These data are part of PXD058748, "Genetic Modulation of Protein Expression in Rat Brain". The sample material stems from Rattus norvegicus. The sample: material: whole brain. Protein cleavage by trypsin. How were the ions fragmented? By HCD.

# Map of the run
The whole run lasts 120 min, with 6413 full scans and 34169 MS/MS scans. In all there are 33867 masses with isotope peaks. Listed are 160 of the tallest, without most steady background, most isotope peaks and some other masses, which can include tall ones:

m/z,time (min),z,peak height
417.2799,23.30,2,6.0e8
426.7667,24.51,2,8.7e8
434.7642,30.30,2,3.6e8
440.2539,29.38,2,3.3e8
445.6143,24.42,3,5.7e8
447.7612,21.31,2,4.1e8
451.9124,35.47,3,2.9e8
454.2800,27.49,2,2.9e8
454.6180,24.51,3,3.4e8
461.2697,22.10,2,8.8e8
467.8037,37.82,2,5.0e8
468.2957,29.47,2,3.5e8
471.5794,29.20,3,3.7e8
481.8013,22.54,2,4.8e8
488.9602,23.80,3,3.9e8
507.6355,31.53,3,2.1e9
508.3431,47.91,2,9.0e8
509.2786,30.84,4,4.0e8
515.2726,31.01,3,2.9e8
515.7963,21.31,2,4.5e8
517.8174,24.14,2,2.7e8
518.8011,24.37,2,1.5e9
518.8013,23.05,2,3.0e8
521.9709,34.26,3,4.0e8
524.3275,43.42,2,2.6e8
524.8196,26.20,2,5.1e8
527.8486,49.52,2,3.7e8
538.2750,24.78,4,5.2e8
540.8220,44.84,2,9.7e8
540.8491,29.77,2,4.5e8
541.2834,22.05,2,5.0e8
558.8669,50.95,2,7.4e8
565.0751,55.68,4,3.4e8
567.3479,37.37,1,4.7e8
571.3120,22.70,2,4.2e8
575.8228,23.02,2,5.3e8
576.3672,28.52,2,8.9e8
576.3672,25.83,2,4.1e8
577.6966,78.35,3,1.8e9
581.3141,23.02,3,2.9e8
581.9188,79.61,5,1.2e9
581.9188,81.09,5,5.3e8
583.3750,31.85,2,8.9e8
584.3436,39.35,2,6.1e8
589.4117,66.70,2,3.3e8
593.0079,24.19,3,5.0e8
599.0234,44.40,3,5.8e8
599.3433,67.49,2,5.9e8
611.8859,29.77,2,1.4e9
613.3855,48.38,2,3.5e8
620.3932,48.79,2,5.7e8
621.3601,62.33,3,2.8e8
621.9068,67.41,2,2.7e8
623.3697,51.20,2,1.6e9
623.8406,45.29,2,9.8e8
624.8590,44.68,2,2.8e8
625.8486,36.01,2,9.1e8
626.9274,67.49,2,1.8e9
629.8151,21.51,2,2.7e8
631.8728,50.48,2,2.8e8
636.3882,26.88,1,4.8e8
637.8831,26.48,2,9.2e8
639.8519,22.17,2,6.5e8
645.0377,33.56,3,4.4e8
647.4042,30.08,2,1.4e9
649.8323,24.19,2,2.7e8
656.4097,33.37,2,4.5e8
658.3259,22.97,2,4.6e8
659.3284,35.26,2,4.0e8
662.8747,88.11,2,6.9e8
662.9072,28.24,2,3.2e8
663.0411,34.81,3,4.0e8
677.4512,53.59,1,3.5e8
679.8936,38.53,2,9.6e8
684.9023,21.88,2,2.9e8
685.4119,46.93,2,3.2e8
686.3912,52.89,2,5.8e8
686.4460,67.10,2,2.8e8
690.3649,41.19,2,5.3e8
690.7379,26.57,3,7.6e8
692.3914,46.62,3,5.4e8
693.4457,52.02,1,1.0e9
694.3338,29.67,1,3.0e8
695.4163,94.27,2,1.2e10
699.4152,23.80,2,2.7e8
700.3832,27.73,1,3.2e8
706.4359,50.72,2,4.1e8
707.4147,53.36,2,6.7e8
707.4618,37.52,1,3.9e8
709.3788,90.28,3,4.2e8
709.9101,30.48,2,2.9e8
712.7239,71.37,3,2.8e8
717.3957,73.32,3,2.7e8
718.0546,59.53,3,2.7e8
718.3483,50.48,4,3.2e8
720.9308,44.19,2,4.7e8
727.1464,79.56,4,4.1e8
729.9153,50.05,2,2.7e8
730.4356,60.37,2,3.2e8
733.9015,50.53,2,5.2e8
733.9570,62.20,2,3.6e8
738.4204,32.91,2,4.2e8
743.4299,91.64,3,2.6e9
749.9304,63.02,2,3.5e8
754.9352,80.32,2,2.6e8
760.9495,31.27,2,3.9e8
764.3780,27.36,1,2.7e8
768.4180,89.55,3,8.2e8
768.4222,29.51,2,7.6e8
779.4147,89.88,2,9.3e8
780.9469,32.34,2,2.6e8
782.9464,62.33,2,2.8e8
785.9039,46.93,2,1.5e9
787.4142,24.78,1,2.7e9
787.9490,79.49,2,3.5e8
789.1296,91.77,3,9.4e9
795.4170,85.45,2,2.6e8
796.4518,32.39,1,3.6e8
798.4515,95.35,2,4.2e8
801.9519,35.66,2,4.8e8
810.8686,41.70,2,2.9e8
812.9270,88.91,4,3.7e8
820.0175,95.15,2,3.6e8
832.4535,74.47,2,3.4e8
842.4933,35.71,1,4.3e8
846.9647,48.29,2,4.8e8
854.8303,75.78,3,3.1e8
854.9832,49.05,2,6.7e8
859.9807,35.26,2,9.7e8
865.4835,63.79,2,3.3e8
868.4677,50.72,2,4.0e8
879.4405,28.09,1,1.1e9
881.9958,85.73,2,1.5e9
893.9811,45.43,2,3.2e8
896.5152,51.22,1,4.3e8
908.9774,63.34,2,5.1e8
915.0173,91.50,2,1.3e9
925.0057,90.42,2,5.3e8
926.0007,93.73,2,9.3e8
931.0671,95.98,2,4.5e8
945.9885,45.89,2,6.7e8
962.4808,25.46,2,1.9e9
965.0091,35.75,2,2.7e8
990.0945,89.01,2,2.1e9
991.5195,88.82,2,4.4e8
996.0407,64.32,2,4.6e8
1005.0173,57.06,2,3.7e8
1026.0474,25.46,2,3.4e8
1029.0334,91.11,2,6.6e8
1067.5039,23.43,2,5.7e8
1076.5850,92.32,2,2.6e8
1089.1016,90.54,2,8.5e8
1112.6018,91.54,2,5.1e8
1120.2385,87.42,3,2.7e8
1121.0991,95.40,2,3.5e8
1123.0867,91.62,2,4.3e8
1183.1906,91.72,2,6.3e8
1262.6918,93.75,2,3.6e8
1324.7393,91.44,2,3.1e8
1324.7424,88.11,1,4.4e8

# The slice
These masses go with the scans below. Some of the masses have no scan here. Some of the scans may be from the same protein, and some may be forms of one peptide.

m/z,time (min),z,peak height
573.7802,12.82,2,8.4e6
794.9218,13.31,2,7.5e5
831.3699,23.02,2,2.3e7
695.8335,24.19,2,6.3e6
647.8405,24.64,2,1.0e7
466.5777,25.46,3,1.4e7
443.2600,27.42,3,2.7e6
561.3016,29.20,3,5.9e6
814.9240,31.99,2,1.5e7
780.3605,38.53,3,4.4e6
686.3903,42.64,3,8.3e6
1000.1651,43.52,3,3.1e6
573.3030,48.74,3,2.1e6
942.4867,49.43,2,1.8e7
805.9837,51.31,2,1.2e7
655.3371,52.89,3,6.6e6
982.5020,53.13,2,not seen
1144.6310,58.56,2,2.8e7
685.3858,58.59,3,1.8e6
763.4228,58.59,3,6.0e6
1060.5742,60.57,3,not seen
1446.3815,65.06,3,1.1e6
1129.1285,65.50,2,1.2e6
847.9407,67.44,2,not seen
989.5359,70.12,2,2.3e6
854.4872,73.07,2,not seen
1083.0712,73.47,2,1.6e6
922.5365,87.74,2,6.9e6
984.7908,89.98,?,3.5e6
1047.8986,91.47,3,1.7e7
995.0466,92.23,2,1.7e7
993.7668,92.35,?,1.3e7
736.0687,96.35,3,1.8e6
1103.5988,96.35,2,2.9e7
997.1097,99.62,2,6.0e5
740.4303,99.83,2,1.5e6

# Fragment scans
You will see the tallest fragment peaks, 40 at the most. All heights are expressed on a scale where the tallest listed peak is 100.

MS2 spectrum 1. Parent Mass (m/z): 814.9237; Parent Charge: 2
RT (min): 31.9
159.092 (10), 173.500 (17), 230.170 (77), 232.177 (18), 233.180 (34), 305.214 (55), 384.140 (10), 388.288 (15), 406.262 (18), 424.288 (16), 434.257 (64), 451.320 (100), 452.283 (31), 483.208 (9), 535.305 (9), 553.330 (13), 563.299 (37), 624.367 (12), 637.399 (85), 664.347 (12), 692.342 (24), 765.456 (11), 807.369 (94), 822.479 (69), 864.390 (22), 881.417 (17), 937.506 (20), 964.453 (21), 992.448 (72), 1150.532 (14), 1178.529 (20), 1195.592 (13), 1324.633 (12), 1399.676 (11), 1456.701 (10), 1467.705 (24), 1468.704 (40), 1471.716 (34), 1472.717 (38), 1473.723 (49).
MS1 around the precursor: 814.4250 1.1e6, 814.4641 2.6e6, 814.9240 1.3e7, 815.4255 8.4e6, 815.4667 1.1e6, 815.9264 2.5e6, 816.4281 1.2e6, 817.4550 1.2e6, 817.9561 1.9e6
Sequence: (tmtpro)-EEEDGQWK(tmtpro) (99%)
Ion assignments:
159.09	immonium W
305.21	tag ion
406.26	a1
434.26	b1
451.32	y1
535.31	a2
563.30	b2
637.40	y2
664.35	a3
692.34	b3
765.46	y3
807.37	b4
822.48	y4
864.39	b5
937.51	y5
964.45	a6
992.45	b6
1150.53	a7
1178.53	b7
1195.59	y7

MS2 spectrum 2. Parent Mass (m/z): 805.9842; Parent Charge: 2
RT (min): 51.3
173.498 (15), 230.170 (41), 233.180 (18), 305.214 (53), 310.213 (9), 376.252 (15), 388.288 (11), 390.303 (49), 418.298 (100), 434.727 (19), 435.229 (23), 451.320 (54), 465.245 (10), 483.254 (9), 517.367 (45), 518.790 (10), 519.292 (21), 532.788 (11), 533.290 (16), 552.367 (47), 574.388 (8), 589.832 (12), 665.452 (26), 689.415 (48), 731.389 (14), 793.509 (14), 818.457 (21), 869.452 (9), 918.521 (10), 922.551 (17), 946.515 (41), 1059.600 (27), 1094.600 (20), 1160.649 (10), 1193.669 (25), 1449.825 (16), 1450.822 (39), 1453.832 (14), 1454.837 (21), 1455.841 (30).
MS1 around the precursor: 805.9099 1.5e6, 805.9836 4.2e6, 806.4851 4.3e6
Sequence: (tmtpro)-IVGDEQLTK(tmtpro) (99%)
Ion assignments:
305.21	tag ion
390.30	a1
418.30	b1
451.32	y1
517.37	b2
519.29	y6^2+
552.37	y2
574.39	b3
665.45	y3
689.42	b4
793.51	y4
818.46	b5
918.52	a6
922.55	y5
946.52	b6
1059.60	b7
1094.60	y7
1160.65	b8
1193.67	y8

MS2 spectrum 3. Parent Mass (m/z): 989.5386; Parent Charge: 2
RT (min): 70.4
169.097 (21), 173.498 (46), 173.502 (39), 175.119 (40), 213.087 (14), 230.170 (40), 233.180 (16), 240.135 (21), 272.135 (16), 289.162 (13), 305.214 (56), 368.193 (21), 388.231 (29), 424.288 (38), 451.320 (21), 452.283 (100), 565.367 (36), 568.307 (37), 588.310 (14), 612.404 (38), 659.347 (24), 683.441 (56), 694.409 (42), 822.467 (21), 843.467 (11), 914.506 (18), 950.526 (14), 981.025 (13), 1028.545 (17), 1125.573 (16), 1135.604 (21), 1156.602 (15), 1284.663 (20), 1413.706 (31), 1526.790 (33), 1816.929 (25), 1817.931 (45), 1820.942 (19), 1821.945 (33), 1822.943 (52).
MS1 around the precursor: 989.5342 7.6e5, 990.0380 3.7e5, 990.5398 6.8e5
Sequence: (tmtpro)-FLEQQNAALAAEVNR (99%)
Ion assignments:
175.12	y1
272.14	y2-NH3
289.16	y2
305.21	tag ion
388.23	y3
424.29	a1
452.28	b1
565.37	b2
588.31	y5
659.35	y6
694.41	b3
822.47	b4
843.47	y8
914.51	y9
950.53	b5
981.03	precursor-NH3^2+
1028.55	y10
1135.60	b7
1156.60	y11
1284.66	y12
1413.71	y13
1526.79	y14

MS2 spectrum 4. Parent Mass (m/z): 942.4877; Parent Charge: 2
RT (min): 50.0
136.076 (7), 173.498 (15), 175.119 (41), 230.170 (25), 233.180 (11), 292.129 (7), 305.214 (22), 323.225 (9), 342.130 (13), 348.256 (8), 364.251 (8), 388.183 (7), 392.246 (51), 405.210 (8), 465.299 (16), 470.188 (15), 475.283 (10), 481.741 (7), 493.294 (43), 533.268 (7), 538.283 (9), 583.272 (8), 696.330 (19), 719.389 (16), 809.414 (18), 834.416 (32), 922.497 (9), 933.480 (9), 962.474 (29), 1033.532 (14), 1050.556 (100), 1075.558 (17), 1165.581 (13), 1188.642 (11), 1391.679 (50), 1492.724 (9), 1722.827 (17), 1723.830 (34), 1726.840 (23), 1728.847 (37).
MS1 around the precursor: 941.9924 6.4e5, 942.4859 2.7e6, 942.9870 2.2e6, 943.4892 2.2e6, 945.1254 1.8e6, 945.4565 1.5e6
Sequence: (tmtpro)-STPEDQILYQTER (99%)
Ion assignments:
136.08	immonium Y
175.12	y1
292.13	int YQ
305.21	tag ion
342.13	int PED
364.25	a1
388.18	y3-NH3
392.25	b1
405.21	y3
465.30	a2
470.19	int PEDQ
475.28	b2-H2O
493.29	b2
533.27	y4
583.27	int PEDQI
696.33	y5
719.39	b4
809.41	y6
834.42	b5
922.50	y7
933.48	precursor-H2O^2+
962.47	b6
1033.53	y8-NH3
1050.56	y8
1075.56	b7
1165.58	y9
1188.64	b8
1391.68	y11
1492.72	y12

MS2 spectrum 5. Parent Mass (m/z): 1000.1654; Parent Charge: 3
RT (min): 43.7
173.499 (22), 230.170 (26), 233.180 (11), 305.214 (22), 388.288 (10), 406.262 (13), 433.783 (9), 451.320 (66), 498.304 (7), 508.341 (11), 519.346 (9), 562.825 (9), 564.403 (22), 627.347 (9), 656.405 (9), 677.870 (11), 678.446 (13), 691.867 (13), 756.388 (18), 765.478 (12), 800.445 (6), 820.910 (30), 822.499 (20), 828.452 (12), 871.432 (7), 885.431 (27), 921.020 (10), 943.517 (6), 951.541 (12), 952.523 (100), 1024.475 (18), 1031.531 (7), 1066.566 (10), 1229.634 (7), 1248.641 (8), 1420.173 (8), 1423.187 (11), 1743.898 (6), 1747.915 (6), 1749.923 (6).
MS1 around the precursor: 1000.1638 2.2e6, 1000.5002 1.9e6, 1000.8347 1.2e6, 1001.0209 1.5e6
Sequence: (tmtpro)-K(tmtpro)EEEEEEEEYDEGSNLK(tmtpro) (99%)
Ion assignments:
305.21	tag ion
433.78	b2^2+
451.32	y1
498.30	b3^2+
562.83	b4^2+
564.40	y2
627.35	b5^2+
678.45	y3
691.87	b6^2+
756.39	b7^2+
765.48	y4
820.91	b8^2+
822.50	y5
885.43	b9^2+
951.54	y6
1024.48	b11^2+
1066.57	y7
1229.63	y8

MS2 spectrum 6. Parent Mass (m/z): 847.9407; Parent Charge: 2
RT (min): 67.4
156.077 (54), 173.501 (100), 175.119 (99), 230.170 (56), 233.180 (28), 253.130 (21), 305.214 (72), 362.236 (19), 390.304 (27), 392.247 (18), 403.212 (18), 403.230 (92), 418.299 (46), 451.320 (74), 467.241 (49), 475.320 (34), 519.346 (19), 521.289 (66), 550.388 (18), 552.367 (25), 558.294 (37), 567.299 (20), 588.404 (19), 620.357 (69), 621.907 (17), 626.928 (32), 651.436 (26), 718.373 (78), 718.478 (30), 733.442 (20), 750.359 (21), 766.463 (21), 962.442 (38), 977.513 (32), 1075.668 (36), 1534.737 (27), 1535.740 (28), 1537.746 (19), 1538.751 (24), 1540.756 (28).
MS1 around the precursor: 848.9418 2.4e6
Sequence: (tmtpro)-LTVDEDLSDIDR (99%)
Ion assignments:
175.12	y1
305.21	tag ion
390.30	a1
403.23	y3
418.30	b1
519.35	b2
718.37	y6
733.44	b4
962.44	y8
977.51	b6
Likely co-fragmented peptide: (tmtpro)-SEVPLVDVTK(tmtpro) [z=2] - y1 451.32, b2 521.29, y2 552.37, b3 620.36, y3 651.44, y4 766.46, y7 1075.67

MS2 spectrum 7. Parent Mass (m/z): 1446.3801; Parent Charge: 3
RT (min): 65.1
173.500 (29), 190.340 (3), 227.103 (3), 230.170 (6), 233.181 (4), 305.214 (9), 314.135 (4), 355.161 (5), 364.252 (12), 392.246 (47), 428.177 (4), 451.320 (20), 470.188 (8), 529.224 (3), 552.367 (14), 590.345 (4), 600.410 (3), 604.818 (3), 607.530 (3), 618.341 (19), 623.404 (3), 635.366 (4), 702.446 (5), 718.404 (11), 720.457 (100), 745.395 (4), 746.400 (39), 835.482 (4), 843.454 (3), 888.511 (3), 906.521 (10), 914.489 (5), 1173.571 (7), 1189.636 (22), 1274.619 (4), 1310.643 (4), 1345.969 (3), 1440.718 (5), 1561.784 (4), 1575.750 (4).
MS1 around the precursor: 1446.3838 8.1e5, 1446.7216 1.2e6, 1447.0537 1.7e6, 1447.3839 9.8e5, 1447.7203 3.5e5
Sequence: (tmtpro)-SPEQPAGSDTPSELVLSGHGPAAEASGAAGDPADADPATK(tmtpro) (90%)
Ion assignments:
227.10	int PE
305.21	tag ion
314.14	int DTP
355.16	int PEQ
364.25	a1
392.25	b1
428.18	int PAGSD
451.32	y1
470.19	int PADAD
529.22	int PAGSDT
552.37	y2
590.35	a3
618.34	b3
623.40	y3
702.45	y4-H2O
718.40	a4
720.46	y4
746.40	b4
835.48	y5
843.45	b5
888.51	y6-H2O
906.52	y6
914.49	b6
1173.57	b9
1189.64	y9
1274.62	b10
1310.64	y26-NH3^2+
1440.72	precursor-NH3^3+

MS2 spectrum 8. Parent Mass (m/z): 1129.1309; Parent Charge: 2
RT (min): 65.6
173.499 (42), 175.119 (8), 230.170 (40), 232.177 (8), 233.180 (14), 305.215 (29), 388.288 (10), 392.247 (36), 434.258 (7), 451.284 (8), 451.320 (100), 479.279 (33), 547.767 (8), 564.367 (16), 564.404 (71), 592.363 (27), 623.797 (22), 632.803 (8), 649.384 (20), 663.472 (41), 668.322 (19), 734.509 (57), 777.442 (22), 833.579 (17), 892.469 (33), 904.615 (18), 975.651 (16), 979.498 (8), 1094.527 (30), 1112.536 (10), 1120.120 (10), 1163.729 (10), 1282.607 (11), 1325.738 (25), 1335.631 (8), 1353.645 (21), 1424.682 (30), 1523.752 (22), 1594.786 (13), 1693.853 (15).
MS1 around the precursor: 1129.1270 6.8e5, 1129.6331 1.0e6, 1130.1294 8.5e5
Sequence: (tmtpro)-SSLGQDSDSTAAVAVLK(tmtpro) (99%)
Ion assignments:
305.22	tag ion
392.25	b1
451.28	a2
451.32	y1
479.28	b2
564.37	a3
564.40	y2
592.36	b3
649.38	b4
663.47	y3
734.51	y4
777.44	b5
833.58	y5
892.47	b6
904.62	y6
975.65	y7
979.50	b7
1094.53	b8
1120.12	precursor-H2O^2+
1163.73	y9
1282.61	b10
1335.63	b11-H2O
1353.65	b11
1424.68	b12
1523.75	b13
1594.79	b14
1693.85	b15

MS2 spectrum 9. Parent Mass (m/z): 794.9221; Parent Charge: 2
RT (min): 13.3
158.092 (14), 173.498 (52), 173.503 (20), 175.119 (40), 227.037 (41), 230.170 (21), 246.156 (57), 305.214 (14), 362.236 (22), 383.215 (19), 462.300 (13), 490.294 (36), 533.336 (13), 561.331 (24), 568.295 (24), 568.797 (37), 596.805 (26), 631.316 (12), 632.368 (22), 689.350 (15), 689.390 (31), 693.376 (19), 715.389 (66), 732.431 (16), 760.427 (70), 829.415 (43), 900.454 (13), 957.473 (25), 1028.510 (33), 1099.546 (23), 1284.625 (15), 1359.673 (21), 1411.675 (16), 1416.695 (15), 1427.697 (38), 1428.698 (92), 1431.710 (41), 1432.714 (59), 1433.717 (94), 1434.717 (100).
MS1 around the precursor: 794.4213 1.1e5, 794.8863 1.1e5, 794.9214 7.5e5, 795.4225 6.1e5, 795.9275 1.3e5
Sequence: (tmtpro)-GQAAGAPTAGQEAR (99%)
Ion assignments:
158.09	y1-NH3
175.12	y1
246.16	y2
305.21	tag ion
362.24	b1
462.30	a2
490.29	b2
533.34	a3
561.33	b3
631.32	y6
632.37	b4
689.39	b5
732.43	a6
760.43	b6
829.42	y8
900.45	y9
957.47	y10
1028.51	y11
1099.55	y12

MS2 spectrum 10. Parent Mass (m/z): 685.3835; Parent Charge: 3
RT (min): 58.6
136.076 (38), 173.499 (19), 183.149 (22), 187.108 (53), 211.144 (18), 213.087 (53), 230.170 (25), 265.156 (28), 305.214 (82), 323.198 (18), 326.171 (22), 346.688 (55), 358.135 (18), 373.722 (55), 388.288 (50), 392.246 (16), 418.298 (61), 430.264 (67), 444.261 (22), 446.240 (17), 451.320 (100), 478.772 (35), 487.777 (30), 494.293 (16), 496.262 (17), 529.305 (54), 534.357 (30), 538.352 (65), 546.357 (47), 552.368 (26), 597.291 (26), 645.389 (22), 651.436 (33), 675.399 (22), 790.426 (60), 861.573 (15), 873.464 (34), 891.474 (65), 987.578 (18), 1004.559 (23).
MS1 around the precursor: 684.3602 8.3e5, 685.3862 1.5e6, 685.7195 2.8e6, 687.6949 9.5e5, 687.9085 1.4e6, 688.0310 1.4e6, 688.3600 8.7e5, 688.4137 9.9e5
Sequence: (tmtpro)-SHYLADSDPLISK(tmtpro) (99%)
Ion assignments:
136.08	immonium Y
265.16	b2^2+
305.21	tag ion
326.17	int DPL
346.69	b3^2+
392.25	b1
451.32	y1
496.26	b6^2+
529.31	b2
538.35	y2
597.29	b8^2+
651.44	y3
861.57	y5

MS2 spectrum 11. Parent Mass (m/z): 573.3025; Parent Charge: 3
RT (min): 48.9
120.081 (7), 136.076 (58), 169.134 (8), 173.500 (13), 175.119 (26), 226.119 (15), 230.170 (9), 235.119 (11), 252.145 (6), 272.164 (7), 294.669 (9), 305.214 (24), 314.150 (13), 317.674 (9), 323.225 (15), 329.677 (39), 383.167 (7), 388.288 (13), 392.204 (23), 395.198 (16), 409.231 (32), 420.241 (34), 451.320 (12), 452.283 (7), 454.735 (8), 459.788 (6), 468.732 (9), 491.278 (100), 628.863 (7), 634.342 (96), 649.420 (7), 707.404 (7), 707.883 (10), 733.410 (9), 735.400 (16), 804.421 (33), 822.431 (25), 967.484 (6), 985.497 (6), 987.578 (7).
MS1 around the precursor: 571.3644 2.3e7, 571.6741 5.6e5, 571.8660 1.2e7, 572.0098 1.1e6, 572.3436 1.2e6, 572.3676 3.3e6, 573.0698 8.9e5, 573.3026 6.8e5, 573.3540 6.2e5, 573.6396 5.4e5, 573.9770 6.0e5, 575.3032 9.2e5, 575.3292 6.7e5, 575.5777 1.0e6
Sequence: (tmtpro)-DAPFSYVPQPHR (99%)
Ion assignments:
120.08	immonium F
136.08	immonium Y
175.12	y1
226.12	int PQ
235.12	int PH
305.21	tag ion
317.67	y5^2+
392.20	y3-NH3
409.23	y3
420.24	b1
491.28	b2
634.34	y5
707.40	a4
733.41	y6
735.40	b4
804.42	b5-H2O
822.43	b5
967.48	b6-H2O
985.50	b6

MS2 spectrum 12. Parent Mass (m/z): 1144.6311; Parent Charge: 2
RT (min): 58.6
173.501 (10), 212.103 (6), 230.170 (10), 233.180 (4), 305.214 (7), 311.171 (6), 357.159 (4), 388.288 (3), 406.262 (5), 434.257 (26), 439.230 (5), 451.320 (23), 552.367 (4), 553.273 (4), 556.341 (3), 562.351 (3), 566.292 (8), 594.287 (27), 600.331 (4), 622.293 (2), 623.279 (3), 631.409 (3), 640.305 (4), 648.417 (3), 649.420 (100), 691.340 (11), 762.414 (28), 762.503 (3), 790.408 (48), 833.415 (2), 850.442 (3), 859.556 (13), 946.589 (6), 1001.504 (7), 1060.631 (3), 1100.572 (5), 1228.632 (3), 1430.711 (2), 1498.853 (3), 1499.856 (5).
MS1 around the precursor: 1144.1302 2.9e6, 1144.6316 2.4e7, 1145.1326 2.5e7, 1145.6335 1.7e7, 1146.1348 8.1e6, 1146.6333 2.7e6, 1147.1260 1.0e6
Sequence: (tmtpro)-EC(cam)PVPNVQNSPIPTK(tmtpro) (99%)
Ion assignments:
212.10	int PN
305.21	tag ion
311.17	int VPN
357.16	int C(cam)PV
406.26	a1
434.26	b1
439.23	int PNVQ
451.32	y1
552.37	y2
553.27	int PNVQN
566.29	a2
594.29	b2
631.41	y3-H2O
640.31	int PNVQNS
649.42	y3
691.34	b3
762.41	a4
762.50	y4
790.41	b4
859.56	y5
946.59	y6
1001.50	b6
1060.63	y7
1100.57	b7
1228.63	b8
1498.85	y11
1499.86	y11 isotope

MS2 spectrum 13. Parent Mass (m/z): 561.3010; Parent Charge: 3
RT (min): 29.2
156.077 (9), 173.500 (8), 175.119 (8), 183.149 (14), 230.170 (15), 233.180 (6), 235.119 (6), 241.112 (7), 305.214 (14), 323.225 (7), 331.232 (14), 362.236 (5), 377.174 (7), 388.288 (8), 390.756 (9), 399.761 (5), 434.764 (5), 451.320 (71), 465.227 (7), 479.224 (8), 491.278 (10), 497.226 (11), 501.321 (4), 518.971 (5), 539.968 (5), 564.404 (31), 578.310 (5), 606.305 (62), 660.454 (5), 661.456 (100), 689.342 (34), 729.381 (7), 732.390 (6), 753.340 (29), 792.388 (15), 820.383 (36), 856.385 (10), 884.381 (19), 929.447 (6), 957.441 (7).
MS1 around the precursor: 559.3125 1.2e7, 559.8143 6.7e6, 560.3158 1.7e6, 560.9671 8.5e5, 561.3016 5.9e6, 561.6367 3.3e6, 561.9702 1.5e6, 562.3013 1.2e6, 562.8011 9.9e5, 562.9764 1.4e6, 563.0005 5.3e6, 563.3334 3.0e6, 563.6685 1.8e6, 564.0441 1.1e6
Sequence: (tmtpro)-GEDM(ox)MHPLK(tmtpro) (99%)
Ion assignments:
235.12	int HP
305.21	tag ion
331.23	y3^2+
362.24	b1
399.76	y4^2+
451.32	y1
491.28	b2
539.97	precursor-CH4SO^3+
564.40	y2
578.31	a3
606.31	b3
661.46	y3
689.34	b4-CH4SO
753.34	b4
820.38	b5-CH4SO
856.39	a5
884.38	b5
957.44	b6-CH4SO

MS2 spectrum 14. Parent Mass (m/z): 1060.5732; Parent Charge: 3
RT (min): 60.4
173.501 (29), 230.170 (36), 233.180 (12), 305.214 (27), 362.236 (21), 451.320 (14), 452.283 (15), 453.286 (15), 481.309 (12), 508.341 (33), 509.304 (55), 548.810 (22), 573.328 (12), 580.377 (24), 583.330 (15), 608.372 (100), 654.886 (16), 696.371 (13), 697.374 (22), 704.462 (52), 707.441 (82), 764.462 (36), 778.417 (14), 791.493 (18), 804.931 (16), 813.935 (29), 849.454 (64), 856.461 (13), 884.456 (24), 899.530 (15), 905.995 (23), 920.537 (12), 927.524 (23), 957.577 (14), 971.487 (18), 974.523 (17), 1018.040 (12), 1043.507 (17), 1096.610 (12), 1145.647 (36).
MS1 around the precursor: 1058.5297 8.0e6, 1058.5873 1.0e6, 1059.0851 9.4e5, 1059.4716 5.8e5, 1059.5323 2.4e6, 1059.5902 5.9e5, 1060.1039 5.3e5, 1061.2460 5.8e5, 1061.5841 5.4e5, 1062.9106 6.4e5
Sequence: (tmtpro)-DK(tmtpro)EDLVC(cam)SAALHSPQESPVGK(tmtpro) (99%)
Ion assignments:
305.21	tag ion
451.32	y1
508.34	y2
548.81	b4^2+
573.33	y8^2+
654.89	b6^2+
704.46	y4
778.42	b8^2+
791.49	y5
804.93	b9-H2O^2+
813.94	b9^2+
849.45	b10^2+
856.46	y14^2+
906.00	b11^2+
920.54	y6
974.52	b12^2+
1018.04	b13^2+
1096.61	b4
1145.65	y8

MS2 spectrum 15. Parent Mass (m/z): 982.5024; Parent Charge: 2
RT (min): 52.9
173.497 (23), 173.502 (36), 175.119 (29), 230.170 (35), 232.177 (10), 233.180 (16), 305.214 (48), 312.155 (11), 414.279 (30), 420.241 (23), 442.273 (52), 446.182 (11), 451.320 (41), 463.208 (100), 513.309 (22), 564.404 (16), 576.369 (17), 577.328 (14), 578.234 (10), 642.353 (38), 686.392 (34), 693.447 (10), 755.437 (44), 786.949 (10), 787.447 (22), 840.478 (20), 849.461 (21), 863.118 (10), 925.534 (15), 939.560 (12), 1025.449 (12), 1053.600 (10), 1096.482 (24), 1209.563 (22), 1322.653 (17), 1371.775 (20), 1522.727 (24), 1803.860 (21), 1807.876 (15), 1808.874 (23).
Sequence: (tmtpro)-HAELIANSFVDQC(cam)R (99%)
Ion assignments:
175.12	y1
305.21	tag ion
414.28	a1
442.27	b1
446.18	y3-NH3
463.21	y3
513.31	b2
578.23	y4
642.35	b3
755.44	b4
939.56	b6
1025.45	y8
1053.60	b7
1096.48	y9
1209.56	y10
1322.65	y11
1522.73	y13

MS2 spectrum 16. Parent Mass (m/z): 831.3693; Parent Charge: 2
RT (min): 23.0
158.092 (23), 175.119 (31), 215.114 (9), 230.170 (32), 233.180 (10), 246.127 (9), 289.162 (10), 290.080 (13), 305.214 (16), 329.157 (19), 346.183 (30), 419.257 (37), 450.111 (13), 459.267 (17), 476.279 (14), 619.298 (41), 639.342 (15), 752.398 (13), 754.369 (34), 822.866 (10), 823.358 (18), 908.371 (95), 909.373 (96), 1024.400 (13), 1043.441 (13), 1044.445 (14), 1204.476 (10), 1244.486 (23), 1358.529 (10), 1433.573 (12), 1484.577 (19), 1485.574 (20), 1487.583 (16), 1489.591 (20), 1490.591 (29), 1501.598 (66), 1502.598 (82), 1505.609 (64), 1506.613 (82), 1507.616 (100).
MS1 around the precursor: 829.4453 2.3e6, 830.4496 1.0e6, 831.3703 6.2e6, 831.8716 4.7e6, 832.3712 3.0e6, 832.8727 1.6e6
Sequence: (tmtpro)-NGYDC(cam)EC(cam)LGGGR (99%)
Ion assignments:
158.09	y1-NH3
175.12	y1
215.11	y2-NH3
289.16	y3
305.21	tag ion
329.16	y4-NH3
346.18	y4
419.26	b1
450.11	int C(cam)EC(cam)
459.27	y5
476.28	b2
619.30	y6
639.34	b3
754.37	b4
908.37	y8
909.37	y8 isotope
1043.44	b6
1044.45	b6 isotope

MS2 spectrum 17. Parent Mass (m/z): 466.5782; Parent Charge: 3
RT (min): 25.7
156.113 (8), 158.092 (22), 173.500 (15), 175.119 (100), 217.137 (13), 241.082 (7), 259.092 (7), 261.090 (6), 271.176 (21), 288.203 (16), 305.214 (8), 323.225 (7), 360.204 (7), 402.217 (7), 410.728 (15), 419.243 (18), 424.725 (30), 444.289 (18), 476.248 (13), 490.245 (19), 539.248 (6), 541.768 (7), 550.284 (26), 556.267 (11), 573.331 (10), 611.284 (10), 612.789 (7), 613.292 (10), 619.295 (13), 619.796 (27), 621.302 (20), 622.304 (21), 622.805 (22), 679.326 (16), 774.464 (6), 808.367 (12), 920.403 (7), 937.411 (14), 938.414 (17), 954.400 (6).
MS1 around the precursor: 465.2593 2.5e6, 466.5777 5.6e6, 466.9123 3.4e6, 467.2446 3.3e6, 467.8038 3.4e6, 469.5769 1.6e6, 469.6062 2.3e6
Sequence: (tmtpro)-REEEMMIR (99%)
Ion assignments:
158.09	y1-NH3
175.12	y1
241.08	int EE-H2O
259.09	int EE
261.09	int EM
271.18	y2-NH3
288.20	y2
305.21	tag ion
360.20	b3^2+
402.22	y3-NH3
419.24	y3
424.73	b4^2+
490.25	b5^2+
550.28	y4
573.33	b2-NH3
679.33	y5
808.37	y6
937.41	y7

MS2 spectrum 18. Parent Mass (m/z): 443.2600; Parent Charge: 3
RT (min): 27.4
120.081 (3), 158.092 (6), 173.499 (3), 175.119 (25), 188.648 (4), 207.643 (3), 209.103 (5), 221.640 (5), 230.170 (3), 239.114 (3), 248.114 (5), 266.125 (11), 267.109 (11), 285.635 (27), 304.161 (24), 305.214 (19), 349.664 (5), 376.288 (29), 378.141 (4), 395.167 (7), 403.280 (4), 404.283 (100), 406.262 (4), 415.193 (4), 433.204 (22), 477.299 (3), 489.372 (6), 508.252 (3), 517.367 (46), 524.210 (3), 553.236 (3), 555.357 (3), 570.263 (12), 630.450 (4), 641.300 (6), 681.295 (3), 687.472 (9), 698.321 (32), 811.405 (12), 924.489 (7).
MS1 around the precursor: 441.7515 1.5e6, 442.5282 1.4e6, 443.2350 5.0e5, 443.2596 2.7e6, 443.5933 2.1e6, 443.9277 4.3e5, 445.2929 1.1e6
Sequence: (tmtpro)-VILGAHEER (99%)
Ion assignments:
158.09	y1-NH3
175.12	y1
209.10	int AH
239.11	int HE-CO
266.13	int GAH
267.11	int HE
285.64	y4^2+
304.16	y2
305.21	tag ion
349.66	y6^2+
376.29	a1
395.17	int GAHE
404.28	b1
415.19	y3-H2O
433.20	y3
489.37	a2
517.37	b2
553.24	y4-NH3
570.26	y4
630.45	b3
641.30	y5
681.30	y6-NH3
687.47	b4
698.32	y6
811.41	y7
924.49	y8

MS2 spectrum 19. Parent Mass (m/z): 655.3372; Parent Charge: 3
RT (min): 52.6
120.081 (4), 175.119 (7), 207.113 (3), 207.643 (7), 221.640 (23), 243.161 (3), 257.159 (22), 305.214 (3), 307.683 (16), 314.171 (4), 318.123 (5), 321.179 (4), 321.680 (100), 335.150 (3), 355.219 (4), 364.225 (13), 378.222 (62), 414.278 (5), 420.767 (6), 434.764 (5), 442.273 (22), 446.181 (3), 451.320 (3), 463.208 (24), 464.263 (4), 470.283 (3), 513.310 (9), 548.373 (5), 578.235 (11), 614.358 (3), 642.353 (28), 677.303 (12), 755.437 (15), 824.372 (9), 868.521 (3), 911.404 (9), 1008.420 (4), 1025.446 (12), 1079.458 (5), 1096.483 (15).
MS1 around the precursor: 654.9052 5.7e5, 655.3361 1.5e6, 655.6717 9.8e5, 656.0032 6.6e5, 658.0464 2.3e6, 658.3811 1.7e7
The same neutral mass as scan 15, at another charge and at about the same time. Recurring here: scan 15's b2, b3, b4, y1, y3, y4, y8 and y9.
Sequence: (tmtpro)-HAELIANSFVDQC(cam)R (99%)
Ion assignments:
120.08	immonium F
175.12	y1
221.64	b1^2+
257.16	b2^2+
305.21	tag ion
314.17	int AEL
318.12	y2-NH3
321.68	b3^2+
335.15	y2
378.22	b4^2+
414.28	a1
434.76	b5^2+
442.27	b1
446.18	y3-NH3
463.21	y3
470.28	b6^2+
513.31	b2
578.24	y4
614.36	a3
642.35	b3
677.30	y5
755.44	b4
824.37	y6
868.52	b5
911.40	y7
1008.42	y8-NH3
1025.45	y8
1079.46	y9-NH3
1096.48	y9

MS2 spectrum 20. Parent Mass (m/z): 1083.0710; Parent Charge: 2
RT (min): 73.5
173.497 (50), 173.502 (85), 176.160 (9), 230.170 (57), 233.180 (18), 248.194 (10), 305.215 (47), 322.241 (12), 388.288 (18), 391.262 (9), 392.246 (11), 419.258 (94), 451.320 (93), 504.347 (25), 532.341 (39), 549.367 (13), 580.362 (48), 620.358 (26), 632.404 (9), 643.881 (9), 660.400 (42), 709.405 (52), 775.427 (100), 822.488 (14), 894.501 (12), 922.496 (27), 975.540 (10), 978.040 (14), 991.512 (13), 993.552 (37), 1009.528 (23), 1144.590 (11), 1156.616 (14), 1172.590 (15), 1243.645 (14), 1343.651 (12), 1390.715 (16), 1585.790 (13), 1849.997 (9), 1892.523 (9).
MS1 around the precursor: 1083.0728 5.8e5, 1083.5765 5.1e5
Sequence: (tmtpro)-NLQDFSYGNLEEK(tmtpro) (99%)
Ion assignments:
305.22	tag ion
391.26	a1
419.26	b1
451.32	y1
504.35	a2
532.34	b2
580.36	y2
632.40	a3
660.40	b3
709.41	y3
775.43	b4
822.49	y4
894.50	a5
922.50	b5
975.54	y6-H2O
991.51	b6-H2O
993.55	y6
1009.53	b6
1144.59	a7
1156.62	y7
1172.59	b7
1243.65	y8
1343.65	b9
1390.72	y9
1585.79	b11

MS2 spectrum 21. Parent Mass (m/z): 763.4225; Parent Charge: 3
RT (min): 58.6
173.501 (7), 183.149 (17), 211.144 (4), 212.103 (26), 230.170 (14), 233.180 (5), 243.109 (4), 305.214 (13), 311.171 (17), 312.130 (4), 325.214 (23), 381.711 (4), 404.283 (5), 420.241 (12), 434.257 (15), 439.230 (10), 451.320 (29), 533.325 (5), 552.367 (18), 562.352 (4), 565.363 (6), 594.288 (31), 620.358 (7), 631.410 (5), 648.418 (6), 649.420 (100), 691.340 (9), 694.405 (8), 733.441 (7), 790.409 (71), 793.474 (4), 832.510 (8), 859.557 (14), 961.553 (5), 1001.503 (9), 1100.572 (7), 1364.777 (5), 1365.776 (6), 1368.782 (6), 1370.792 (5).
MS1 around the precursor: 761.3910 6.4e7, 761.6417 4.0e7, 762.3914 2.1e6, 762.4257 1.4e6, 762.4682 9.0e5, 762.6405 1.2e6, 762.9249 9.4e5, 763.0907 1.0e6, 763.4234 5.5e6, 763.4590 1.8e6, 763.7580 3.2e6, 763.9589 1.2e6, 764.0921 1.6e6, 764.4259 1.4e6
Same neutral mass as scan 12, in a different charge state and at about the same time. Shared peaks include that scan's b3, b4, b6, b7, y1, y2, y3 and y5.
Sequence: (tmtpro)-EC(cam)PVPNVQNSPIPTK(tmtpro) (99%)
Ion assignments:
183.15	int PI-CO
211.14	int PI
212.10	int PN
243.11	int QN
305.21	tag ion
311.17	int VPN
325.21	y3^2+
434.26	b1
439.23	int PNVQ
451.32	y1
552.37	y2
594.29	b2
631.41	y3-H2O
649.42	y3
691.34	b3
790.41	b4
859.56	y5
1001.50	b6
1100.57	b7

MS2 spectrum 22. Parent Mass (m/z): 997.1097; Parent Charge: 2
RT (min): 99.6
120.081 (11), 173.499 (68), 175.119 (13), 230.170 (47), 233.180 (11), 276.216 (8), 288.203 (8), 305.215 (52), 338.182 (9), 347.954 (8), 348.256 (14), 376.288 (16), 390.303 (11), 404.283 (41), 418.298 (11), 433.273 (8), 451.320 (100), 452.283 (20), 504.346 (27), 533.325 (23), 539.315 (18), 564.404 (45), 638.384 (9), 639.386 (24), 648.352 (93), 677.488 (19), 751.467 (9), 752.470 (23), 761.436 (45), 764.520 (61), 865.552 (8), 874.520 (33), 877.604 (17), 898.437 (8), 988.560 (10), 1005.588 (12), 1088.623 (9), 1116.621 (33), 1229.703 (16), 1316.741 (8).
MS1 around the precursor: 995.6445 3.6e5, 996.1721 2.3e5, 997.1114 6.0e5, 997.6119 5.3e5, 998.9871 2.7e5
Sequence: (tmtpro)-VEDLLNQISLLK(tmtpro) (99%)
Ion assignments:
305.22	tag ion
376.29	a1
404.28	b1
451.32	y1
533.33	b2
564.40	y2
648.35	b3
677.49	y3
761.44	b4
764.52	y4
874.52	b5
877.60	y5
988.56	b6
1088.62	a7
1116.62	b7
1229.70	b8
1316.74	b9

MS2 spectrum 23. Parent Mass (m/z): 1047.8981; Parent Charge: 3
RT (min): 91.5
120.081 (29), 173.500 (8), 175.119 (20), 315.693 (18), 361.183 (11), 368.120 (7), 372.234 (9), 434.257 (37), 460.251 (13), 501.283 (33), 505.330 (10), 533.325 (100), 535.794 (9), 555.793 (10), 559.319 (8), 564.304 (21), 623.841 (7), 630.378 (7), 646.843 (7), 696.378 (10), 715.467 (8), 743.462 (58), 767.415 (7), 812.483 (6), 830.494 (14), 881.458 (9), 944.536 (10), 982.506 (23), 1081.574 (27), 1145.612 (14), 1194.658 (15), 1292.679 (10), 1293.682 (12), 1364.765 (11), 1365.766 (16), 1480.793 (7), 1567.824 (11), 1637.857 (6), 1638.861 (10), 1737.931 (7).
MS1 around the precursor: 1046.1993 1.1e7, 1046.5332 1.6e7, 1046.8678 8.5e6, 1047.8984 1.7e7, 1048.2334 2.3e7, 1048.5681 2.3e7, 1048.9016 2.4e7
Sequence: (tmtpro)-EVPISNGSGFIVASDGLIVTNAHVVADR (99%)
Ion assignments:
120.08	immonium F
175.12	y1
361.18	y3
434.26	b1
460.25	y4
505.33	a2
533.33	b2
559.32	y5
630.38	b3
696.38	y6
715.47	a4
743.46	b4
767.42	y7
812.48	b5-H2O
830.49	b5
881.46	y8
944.54	b6
982.51	y9
1081.57	y10
1145.61	b9
1194.66	y11
1292.68	b10
1293.68	b10 isotope
1364.77	y13
1365.77	y13 isotope
1637.86	y16
1638.86	y16 isotope

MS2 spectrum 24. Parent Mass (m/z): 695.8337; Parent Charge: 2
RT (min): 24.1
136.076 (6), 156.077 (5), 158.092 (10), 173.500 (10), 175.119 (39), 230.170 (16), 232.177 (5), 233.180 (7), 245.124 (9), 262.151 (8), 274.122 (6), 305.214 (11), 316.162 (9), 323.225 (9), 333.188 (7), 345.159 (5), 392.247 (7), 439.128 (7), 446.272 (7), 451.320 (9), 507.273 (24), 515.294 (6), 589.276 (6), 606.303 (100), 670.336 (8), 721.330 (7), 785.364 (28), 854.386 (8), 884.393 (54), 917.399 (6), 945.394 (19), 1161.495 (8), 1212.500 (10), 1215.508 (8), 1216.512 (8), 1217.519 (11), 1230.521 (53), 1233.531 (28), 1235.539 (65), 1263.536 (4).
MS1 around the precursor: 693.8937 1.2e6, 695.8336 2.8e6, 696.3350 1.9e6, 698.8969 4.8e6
Sequence: (tmtpro)-SDYDC(cam)IASR (99%)
Ion assignments:
136.08	immonium Y
158.09	y1-NH3
175.12	y1
245.12	y2-NH3
262.15	y2
274.12	int C(cam)I
305.21	tag ion
316.16	y3-NH3
333.19	y3
345.16	int C(cam)IA
392.25	b1
439.13	int YDC(cam)
446.27	y4
507.27	b2
589.28	y5-NH3
606.30	y5
670.34	b3
721.33	y6
785.36	b4
884.39	y7
917.40	a5
945.39	b5

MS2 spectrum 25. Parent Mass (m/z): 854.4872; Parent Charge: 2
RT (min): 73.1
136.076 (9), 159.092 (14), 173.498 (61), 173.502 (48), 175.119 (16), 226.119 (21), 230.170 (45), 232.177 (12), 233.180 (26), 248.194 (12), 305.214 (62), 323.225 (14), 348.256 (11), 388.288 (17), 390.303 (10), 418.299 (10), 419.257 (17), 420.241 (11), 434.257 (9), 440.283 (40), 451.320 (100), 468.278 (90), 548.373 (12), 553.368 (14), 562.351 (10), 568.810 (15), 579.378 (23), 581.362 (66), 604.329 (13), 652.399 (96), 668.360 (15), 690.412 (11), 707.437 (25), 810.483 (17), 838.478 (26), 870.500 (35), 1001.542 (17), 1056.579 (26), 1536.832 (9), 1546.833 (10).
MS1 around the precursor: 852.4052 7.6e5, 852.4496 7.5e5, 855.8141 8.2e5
Sequence: (tmtpro)-YLAWYQQK(tmtpro) (80%); (tmtpro)-YIAWYQQK(tmtpro) (15%)
I/L variants: identical fragment masses.
Ion assignments (top candidate):
136.08	immonium Y
159.09	immonium W
305.21	tag ion
440.28	a1
451.32	y1
468.28	b1
553.37	a2
562.35	y2-NH3
579.38	y2
581.36	b2
652.40	b3
690.41	y3-NH3
707.44	y3
810.48	a4
838.48	b4
870.50	y4
1001.54	b5
1056.58	y5

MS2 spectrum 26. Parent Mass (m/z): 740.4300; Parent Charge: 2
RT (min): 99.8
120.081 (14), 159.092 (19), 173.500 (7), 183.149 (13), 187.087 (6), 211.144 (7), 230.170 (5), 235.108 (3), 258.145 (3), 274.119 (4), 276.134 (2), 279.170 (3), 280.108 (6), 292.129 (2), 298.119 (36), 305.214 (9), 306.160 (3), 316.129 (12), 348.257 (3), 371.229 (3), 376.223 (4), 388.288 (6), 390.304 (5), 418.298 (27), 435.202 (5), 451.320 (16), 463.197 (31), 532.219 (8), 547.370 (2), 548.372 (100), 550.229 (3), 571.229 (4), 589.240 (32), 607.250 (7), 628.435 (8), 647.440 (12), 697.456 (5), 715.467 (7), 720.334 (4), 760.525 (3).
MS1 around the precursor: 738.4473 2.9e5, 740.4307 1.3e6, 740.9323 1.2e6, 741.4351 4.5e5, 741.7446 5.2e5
Sequence: (ac)-SWFSGLLVPK(tmtpro) (99%)
Ion assignments:
120.08	immonium F
159.09	immonium W
235.11	int FS
258.15	int SGL
274.12	int FSG-H2O
292.13	int FSG
298.12	b2-H2O
305.21	tag ion
316.13	b2
371.23	int SGLL
435.20	a3
451.32	y1
463.20	b3
532.22	b4-H2O
548.37	y2
550.23	b4
589.24	b5-H2O
607.25	b5
647.44	y3
720.33	b6
760.53	y4

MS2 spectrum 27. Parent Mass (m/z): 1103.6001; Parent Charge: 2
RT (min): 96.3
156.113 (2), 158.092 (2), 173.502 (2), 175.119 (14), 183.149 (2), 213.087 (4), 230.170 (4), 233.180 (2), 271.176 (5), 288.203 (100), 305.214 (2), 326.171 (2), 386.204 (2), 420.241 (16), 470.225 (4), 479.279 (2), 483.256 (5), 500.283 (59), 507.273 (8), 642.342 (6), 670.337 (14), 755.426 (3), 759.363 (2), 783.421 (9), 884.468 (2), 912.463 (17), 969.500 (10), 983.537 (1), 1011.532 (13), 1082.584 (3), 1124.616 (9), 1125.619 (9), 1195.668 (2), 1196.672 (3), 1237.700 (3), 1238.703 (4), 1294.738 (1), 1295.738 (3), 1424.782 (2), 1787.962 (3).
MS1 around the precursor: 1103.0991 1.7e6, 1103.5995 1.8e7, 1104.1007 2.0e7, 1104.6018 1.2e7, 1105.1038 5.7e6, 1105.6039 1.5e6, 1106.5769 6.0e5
Sequence: (tmtpro)-DSYIEVLLPLGSDPDLR (99%)
Ion assignments:
158.09	y1-NH3
175.12	y1
213.09	int DP
271.18	y2-NH3
288.20	y2
305.21	tag ion
326.17	int PDL
386.20	y3-NH3
420.24	b1
470.23	int PLGSD
479.28	a2
483.26	y4-NH3
500.28	y4
507.27	b2
642.34	a3
670.34	b3
755.43	a4
759.36	y7
783.42	b4
884.47	a5
912.46	b5
969.50	y9
983.54	a6
1011.53	b6
1082.58	y10
1124.62	b7
1125.62	b7 isotope
1195.67	y11
1237.70	b8
1238.70	b8 isotope
1294.74	y12

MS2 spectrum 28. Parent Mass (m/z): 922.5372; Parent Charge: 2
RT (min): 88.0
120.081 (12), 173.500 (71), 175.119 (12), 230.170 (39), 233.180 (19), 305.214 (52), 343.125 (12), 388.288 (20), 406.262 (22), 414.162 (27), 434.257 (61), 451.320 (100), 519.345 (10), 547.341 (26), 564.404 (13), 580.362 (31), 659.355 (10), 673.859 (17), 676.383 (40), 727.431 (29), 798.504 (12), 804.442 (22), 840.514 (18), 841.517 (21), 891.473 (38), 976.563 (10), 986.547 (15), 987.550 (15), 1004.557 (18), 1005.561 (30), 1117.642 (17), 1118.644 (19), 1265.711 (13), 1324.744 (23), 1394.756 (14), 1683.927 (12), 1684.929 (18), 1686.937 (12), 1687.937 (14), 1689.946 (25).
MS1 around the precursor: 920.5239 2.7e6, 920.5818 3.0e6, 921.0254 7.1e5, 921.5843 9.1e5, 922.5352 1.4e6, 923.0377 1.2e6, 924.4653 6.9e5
Sequence: (tmtpro)-ELEQSLLFEK(tmtpro) (99%)
Ion assignments:
120.08	immonium F
305.21	tag ion
406.26	a1
434.26	b1
451.32	y1
519.35	a2
547.34	b2
580.36	y2
676.38	b3
727.43	y3
804.44	b4
840.51	y4
891.47	b5
976.56	a6
986.55	b6-H2O
987.55	b6-H2O isotope
1004.56	b6
1117.64	b7
1118.64	b7 isotope

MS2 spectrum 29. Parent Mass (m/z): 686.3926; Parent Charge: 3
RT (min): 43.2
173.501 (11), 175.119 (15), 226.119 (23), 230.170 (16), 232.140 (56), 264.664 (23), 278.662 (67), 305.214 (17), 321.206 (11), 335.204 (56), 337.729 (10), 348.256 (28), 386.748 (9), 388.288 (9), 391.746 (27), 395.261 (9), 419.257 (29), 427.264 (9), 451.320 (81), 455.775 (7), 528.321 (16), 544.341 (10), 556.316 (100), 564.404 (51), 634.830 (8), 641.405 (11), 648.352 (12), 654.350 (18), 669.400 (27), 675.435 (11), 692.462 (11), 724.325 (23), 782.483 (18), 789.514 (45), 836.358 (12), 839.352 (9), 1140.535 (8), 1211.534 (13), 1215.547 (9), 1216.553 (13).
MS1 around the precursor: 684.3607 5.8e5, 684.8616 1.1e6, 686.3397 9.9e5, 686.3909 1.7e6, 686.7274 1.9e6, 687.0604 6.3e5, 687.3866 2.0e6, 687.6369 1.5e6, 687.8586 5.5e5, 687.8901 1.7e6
Sequence: (tmtpro)-NHILAGNEDPQLK(tmtpro) (99%)
Ion assignments:
226.12	int PQ
278.66	b2^2+
305.21	tag ion
335.20	b3^2+
386.75	y4-NH3^2+
391.75	b4^2+
395.26	y4^2+
419.26	b1
427.26	b5^2+
451.32	y1
455.78	b6^2+
528.32	a2
556.32	b2
564.40	y2
634.83	b9^2+
641.41	a3
669.40	b3
675.44	y3-NH3
692.46	y3
782.48	b4
789.51	y4
Likely co-fragmented peptide: (tmtpro)-LDDFTEDGR [z=2] - y1 175.12, y2 232.14, b3 648.35, y6 724.33, y7 839.35, b7 1140.54

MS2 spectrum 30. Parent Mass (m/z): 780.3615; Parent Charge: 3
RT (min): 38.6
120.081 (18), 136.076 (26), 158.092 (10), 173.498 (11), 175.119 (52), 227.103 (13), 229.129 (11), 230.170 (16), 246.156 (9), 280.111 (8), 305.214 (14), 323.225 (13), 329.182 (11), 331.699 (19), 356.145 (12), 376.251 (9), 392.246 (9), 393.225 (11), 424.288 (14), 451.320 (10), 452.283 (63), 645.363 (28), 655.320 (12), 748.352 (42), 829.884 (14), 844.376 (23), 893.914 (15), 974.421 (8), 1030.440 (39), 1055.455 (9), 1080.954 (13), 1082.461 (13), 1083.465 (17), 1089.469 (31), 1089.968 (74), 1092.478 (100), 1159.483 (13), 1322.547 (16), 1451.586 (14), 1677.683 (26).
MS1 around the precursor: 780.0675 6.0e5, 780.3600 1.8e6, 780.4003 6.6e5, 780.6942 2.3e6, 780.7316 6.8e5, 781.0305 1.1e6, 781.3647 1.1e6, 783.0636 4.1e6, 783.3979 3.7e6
Sequence: (tmtpro)-SGGRPEEYEGEYQC(cam)FAR (99%)
Ion assignments:
120.08	immonium F
136.08	immonium Y
158.09	y1-NH3
175.12	y1
227.10	int PE
229.13	y2-NH3
246.16	y2
305.21	tag ion
331.70	b4^2+
356.15	int PEE
392.25	b1
393.23	y3
645.36	b4-NH3
655.32	b9^2+
748.35	b11^2+
829.88	b12^2+
844.38	y6
893.91	b13^2+
974.42	y16^2+
1030.44	y8
1159.48	y9
1322.55	y10
1451.59	y11
1677.68	y13

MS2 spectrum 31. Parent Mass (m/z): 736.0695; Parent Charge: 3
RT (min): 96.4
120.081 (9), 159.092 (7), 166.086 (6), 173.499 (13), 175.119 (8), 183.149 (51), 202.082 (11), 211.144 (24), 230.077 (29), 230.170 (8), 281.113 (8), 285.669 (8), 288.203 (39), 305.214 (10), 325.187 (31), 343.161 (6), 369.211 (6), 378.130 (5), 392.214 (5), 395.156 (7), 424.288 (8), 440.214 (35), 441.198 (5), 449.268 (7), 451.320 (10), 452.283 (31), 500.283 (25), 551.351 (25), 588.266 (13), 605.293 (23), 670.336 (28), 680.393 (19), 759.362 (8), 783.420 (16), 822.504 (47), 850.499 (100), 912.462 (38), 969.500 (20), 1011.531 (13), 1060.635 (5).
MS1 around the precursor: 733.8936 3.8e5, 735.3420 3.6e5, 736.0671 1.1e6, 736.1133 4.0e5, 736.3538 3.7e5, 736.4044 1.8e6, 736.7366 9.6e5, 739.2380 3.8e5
Same neutral mass as scan 27, in a different charge state and at about the same time. Recurring here: that scan's b4, b5, b6, y1, y2, y4, y7 and y9.
Sequence: (tmtpro)-DSYIEVLLPLGSDPDLR (99%)
Ion assignments:
175.12	y1
288.20	y2
305.21	tag ion
343.16	y6-NH3^2+
441.20	int DPDL
500.28	y4
670.34	b3
759.36	y7
783.42	b4
912.46	b5
969.50	y9
1011.53	b6

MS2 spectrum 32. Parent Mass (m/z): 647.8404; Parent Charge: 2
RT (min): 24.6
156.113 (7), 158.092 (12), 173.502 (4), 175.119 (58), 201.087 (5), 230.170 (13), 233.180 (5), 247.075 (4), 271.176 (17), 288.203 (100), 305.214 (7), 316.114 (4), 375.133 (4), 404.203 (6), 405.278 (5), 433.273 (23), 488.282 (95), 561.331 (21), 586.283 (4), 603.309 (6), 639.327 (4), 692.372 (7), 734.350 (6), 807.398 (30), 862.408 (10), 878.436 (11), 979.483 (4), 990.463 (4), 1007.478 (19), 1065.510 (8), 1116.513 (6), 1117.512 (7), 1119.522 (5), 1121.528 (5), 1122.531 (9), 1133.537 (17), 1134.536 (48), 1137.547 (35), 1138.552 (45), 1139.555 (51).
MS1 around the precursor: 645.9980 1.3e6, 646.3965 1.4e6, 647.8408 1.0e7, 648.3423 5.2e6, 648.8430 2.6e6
Sequence: (tmtpro)-QQMDAELR (99%)
Ion assignments:
158.09	y1-NH3
175.12	y1
201.09	int AE
247.08	int MD
271.18	y2-NH3
288.20	y2
305.21	tag ion
316.11	int DAE
375.13	int QMD
405.28	a1
433.27	b1
488.28	y4
561.33	b2
586.28	y5-NH3
603.31	y5
639.33	precursor-NH3^2+
692.37	b3
734.35	y6
807.40	b4
862.41	y7
878.44	b5
979.48	a6
1007.48	b6

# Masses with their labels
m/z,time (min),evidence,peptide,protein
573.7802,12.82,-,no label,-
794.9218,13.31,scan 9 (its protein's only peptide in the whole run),(tmtpro)-GQAAGAPTAGQEAR,Pop1 (rests on one peptide)
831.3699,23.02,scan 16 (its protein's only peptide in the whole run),(tmtpro)-NGYDC(cam)EC(cam)LGGGR,Phpt1 (rests on one peptide)
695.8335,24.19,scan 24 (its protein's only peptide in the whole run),(tmtpro)-SDYDC(cam)IASR,Ddx3y (rests on one peptide)
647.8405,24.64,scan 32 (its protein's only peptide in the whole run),(tmtpro)-QQMDAELR,Cacna1a (rests on one peptide)
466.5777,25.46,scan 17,(tmtpro)-REEEMMIR,Sfpq
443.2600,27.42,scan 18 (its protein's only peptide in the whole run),(tmtpro)-VILGAHEER,Plg (rests on one peptide)
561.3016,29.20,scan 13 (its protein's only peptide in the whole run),(tmtpro)-GEDM(ox)MHPLK(tmtpro),Dnaja2 (rests on one peptide)
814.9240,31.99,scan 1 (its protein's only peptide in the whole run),(tmtpro)-EEEDGQWK(tmtpro),Sec13 (rests on one peptide)
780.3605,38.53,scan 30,(tmtpro)-SGGRPEEYEGEYQC(cam)FAR,Nfasc
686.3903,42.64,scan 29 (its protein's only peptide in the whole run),(tmtpro)-NHILAGNEDPQLK(tmtpro),Mios (rests on one peptide)
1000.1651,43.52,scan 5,(tmtpro)-K(tmtpro)EEEEEEEEYDEGSNLK(tmtpro),Mlec
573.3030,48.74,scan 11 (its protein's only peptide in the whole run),(tmtpro)-DAPFSYVPQPHR,Cdh15 (rests on one peptide)
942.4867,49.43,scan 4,(tmtpro)-STPEDQILYQTER,Mlec
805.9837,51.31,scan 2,(tmtpro)-IVGDEQLTK(tmtpro),Atxn10
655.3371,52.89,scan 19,(tmtpro)-HAELIANSFVDQC(cam)R,Atxn10
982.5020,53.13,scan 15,(tmtpro)-HAELIANSFVDQC(cam)R,Atxn10
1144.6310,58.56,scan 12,(tmtpro)-EC(cam)PVPNVQNSPIPTK(tmtpro),Aak1
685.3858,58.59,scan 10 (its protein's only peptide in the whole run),(tmtpro)-SHYLADSDPLISK(tmtpro),"Similar to mKIAA0843 protein (Predicted), isoform CRA_a (A6IXJ2) (rests on one peptide)"
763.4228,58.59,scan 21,(tmtpro)-EC(cam)PVPNVQNSPIPTK(tmtpro),Aak1
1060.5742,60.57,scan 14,(tmtpro)-DK(tmtpro)EDLVC(cam)SAALHSPQESPVGK(tmtpro),Rtn4
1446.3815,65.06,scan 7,(tmtpro)-SPEQPAGSDTPSELVLSGHGPAAEASGAAGDPADADPATK(tmtpro),Akap12
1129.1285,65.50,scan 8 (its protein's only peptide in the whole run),(tmtpro)-SSLGQDSDSTAAVAVLK(tmtpro),Mitd1 (rests on one peptide)
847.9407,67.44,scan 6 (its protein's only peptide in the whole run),(tmtpro)-LTVDEDLSDIDR,Ppp4r4 (rests on one peptide)
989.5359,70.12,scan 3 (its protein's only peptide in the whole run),(tmtpro)-FLEQQNAALAAEVNR,Des (rests on one peptide)
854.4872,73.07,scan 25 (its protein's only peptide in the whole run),(tmtpro)-YLAWYQQK(tmtpro) (I or L uncertain),Ig-like domain-containing protein (F1M229) (rests on one peptide)
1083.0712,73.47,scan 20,(tmtpro)-NLQDFSYGNLEEK(tmtpro),Slitrk2
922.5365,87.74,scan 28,(tmtpro)-ELEQSLLFEK(tmtpro),Clip1
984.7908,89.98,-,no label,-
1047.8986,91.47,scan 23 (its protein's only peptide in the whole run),(tmtpro)-EVPISNGSGFIVASDGLIVTNAHVVADR,Htra2 (rests on one peptide)
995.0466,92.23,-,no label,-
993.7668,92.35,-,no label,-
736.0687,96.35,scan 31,(tmtpro)-DSYIEVLLPLGSDPDLR,Acot9
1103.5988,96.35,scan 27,(tmtpro)-DSYIEVLLPLGSDPDLR,Acot9
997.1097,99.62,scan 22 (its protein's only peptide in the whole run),(tmtpro)-VEDLLNQISLLK(tmtpro),Fam184a (rests on one peptide)
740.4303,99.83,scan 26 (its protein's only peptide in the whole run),(ac)-SWFSGLLVPK(tmtpro),Adcy6 (rests on one peptide)

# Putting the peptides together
- Scans 2, 15 and 19: 2 peptides of Ataxin-10 (Atxn10, Q9ER24). These scans cover residues 254-262 and 271-284 of its 475 residues.
- Scans 4 and 5: 2 peptides of Malectin (Mlec, Q5FVQ4). These scans cover residues 90-102 and 229-245 of its 291 residues.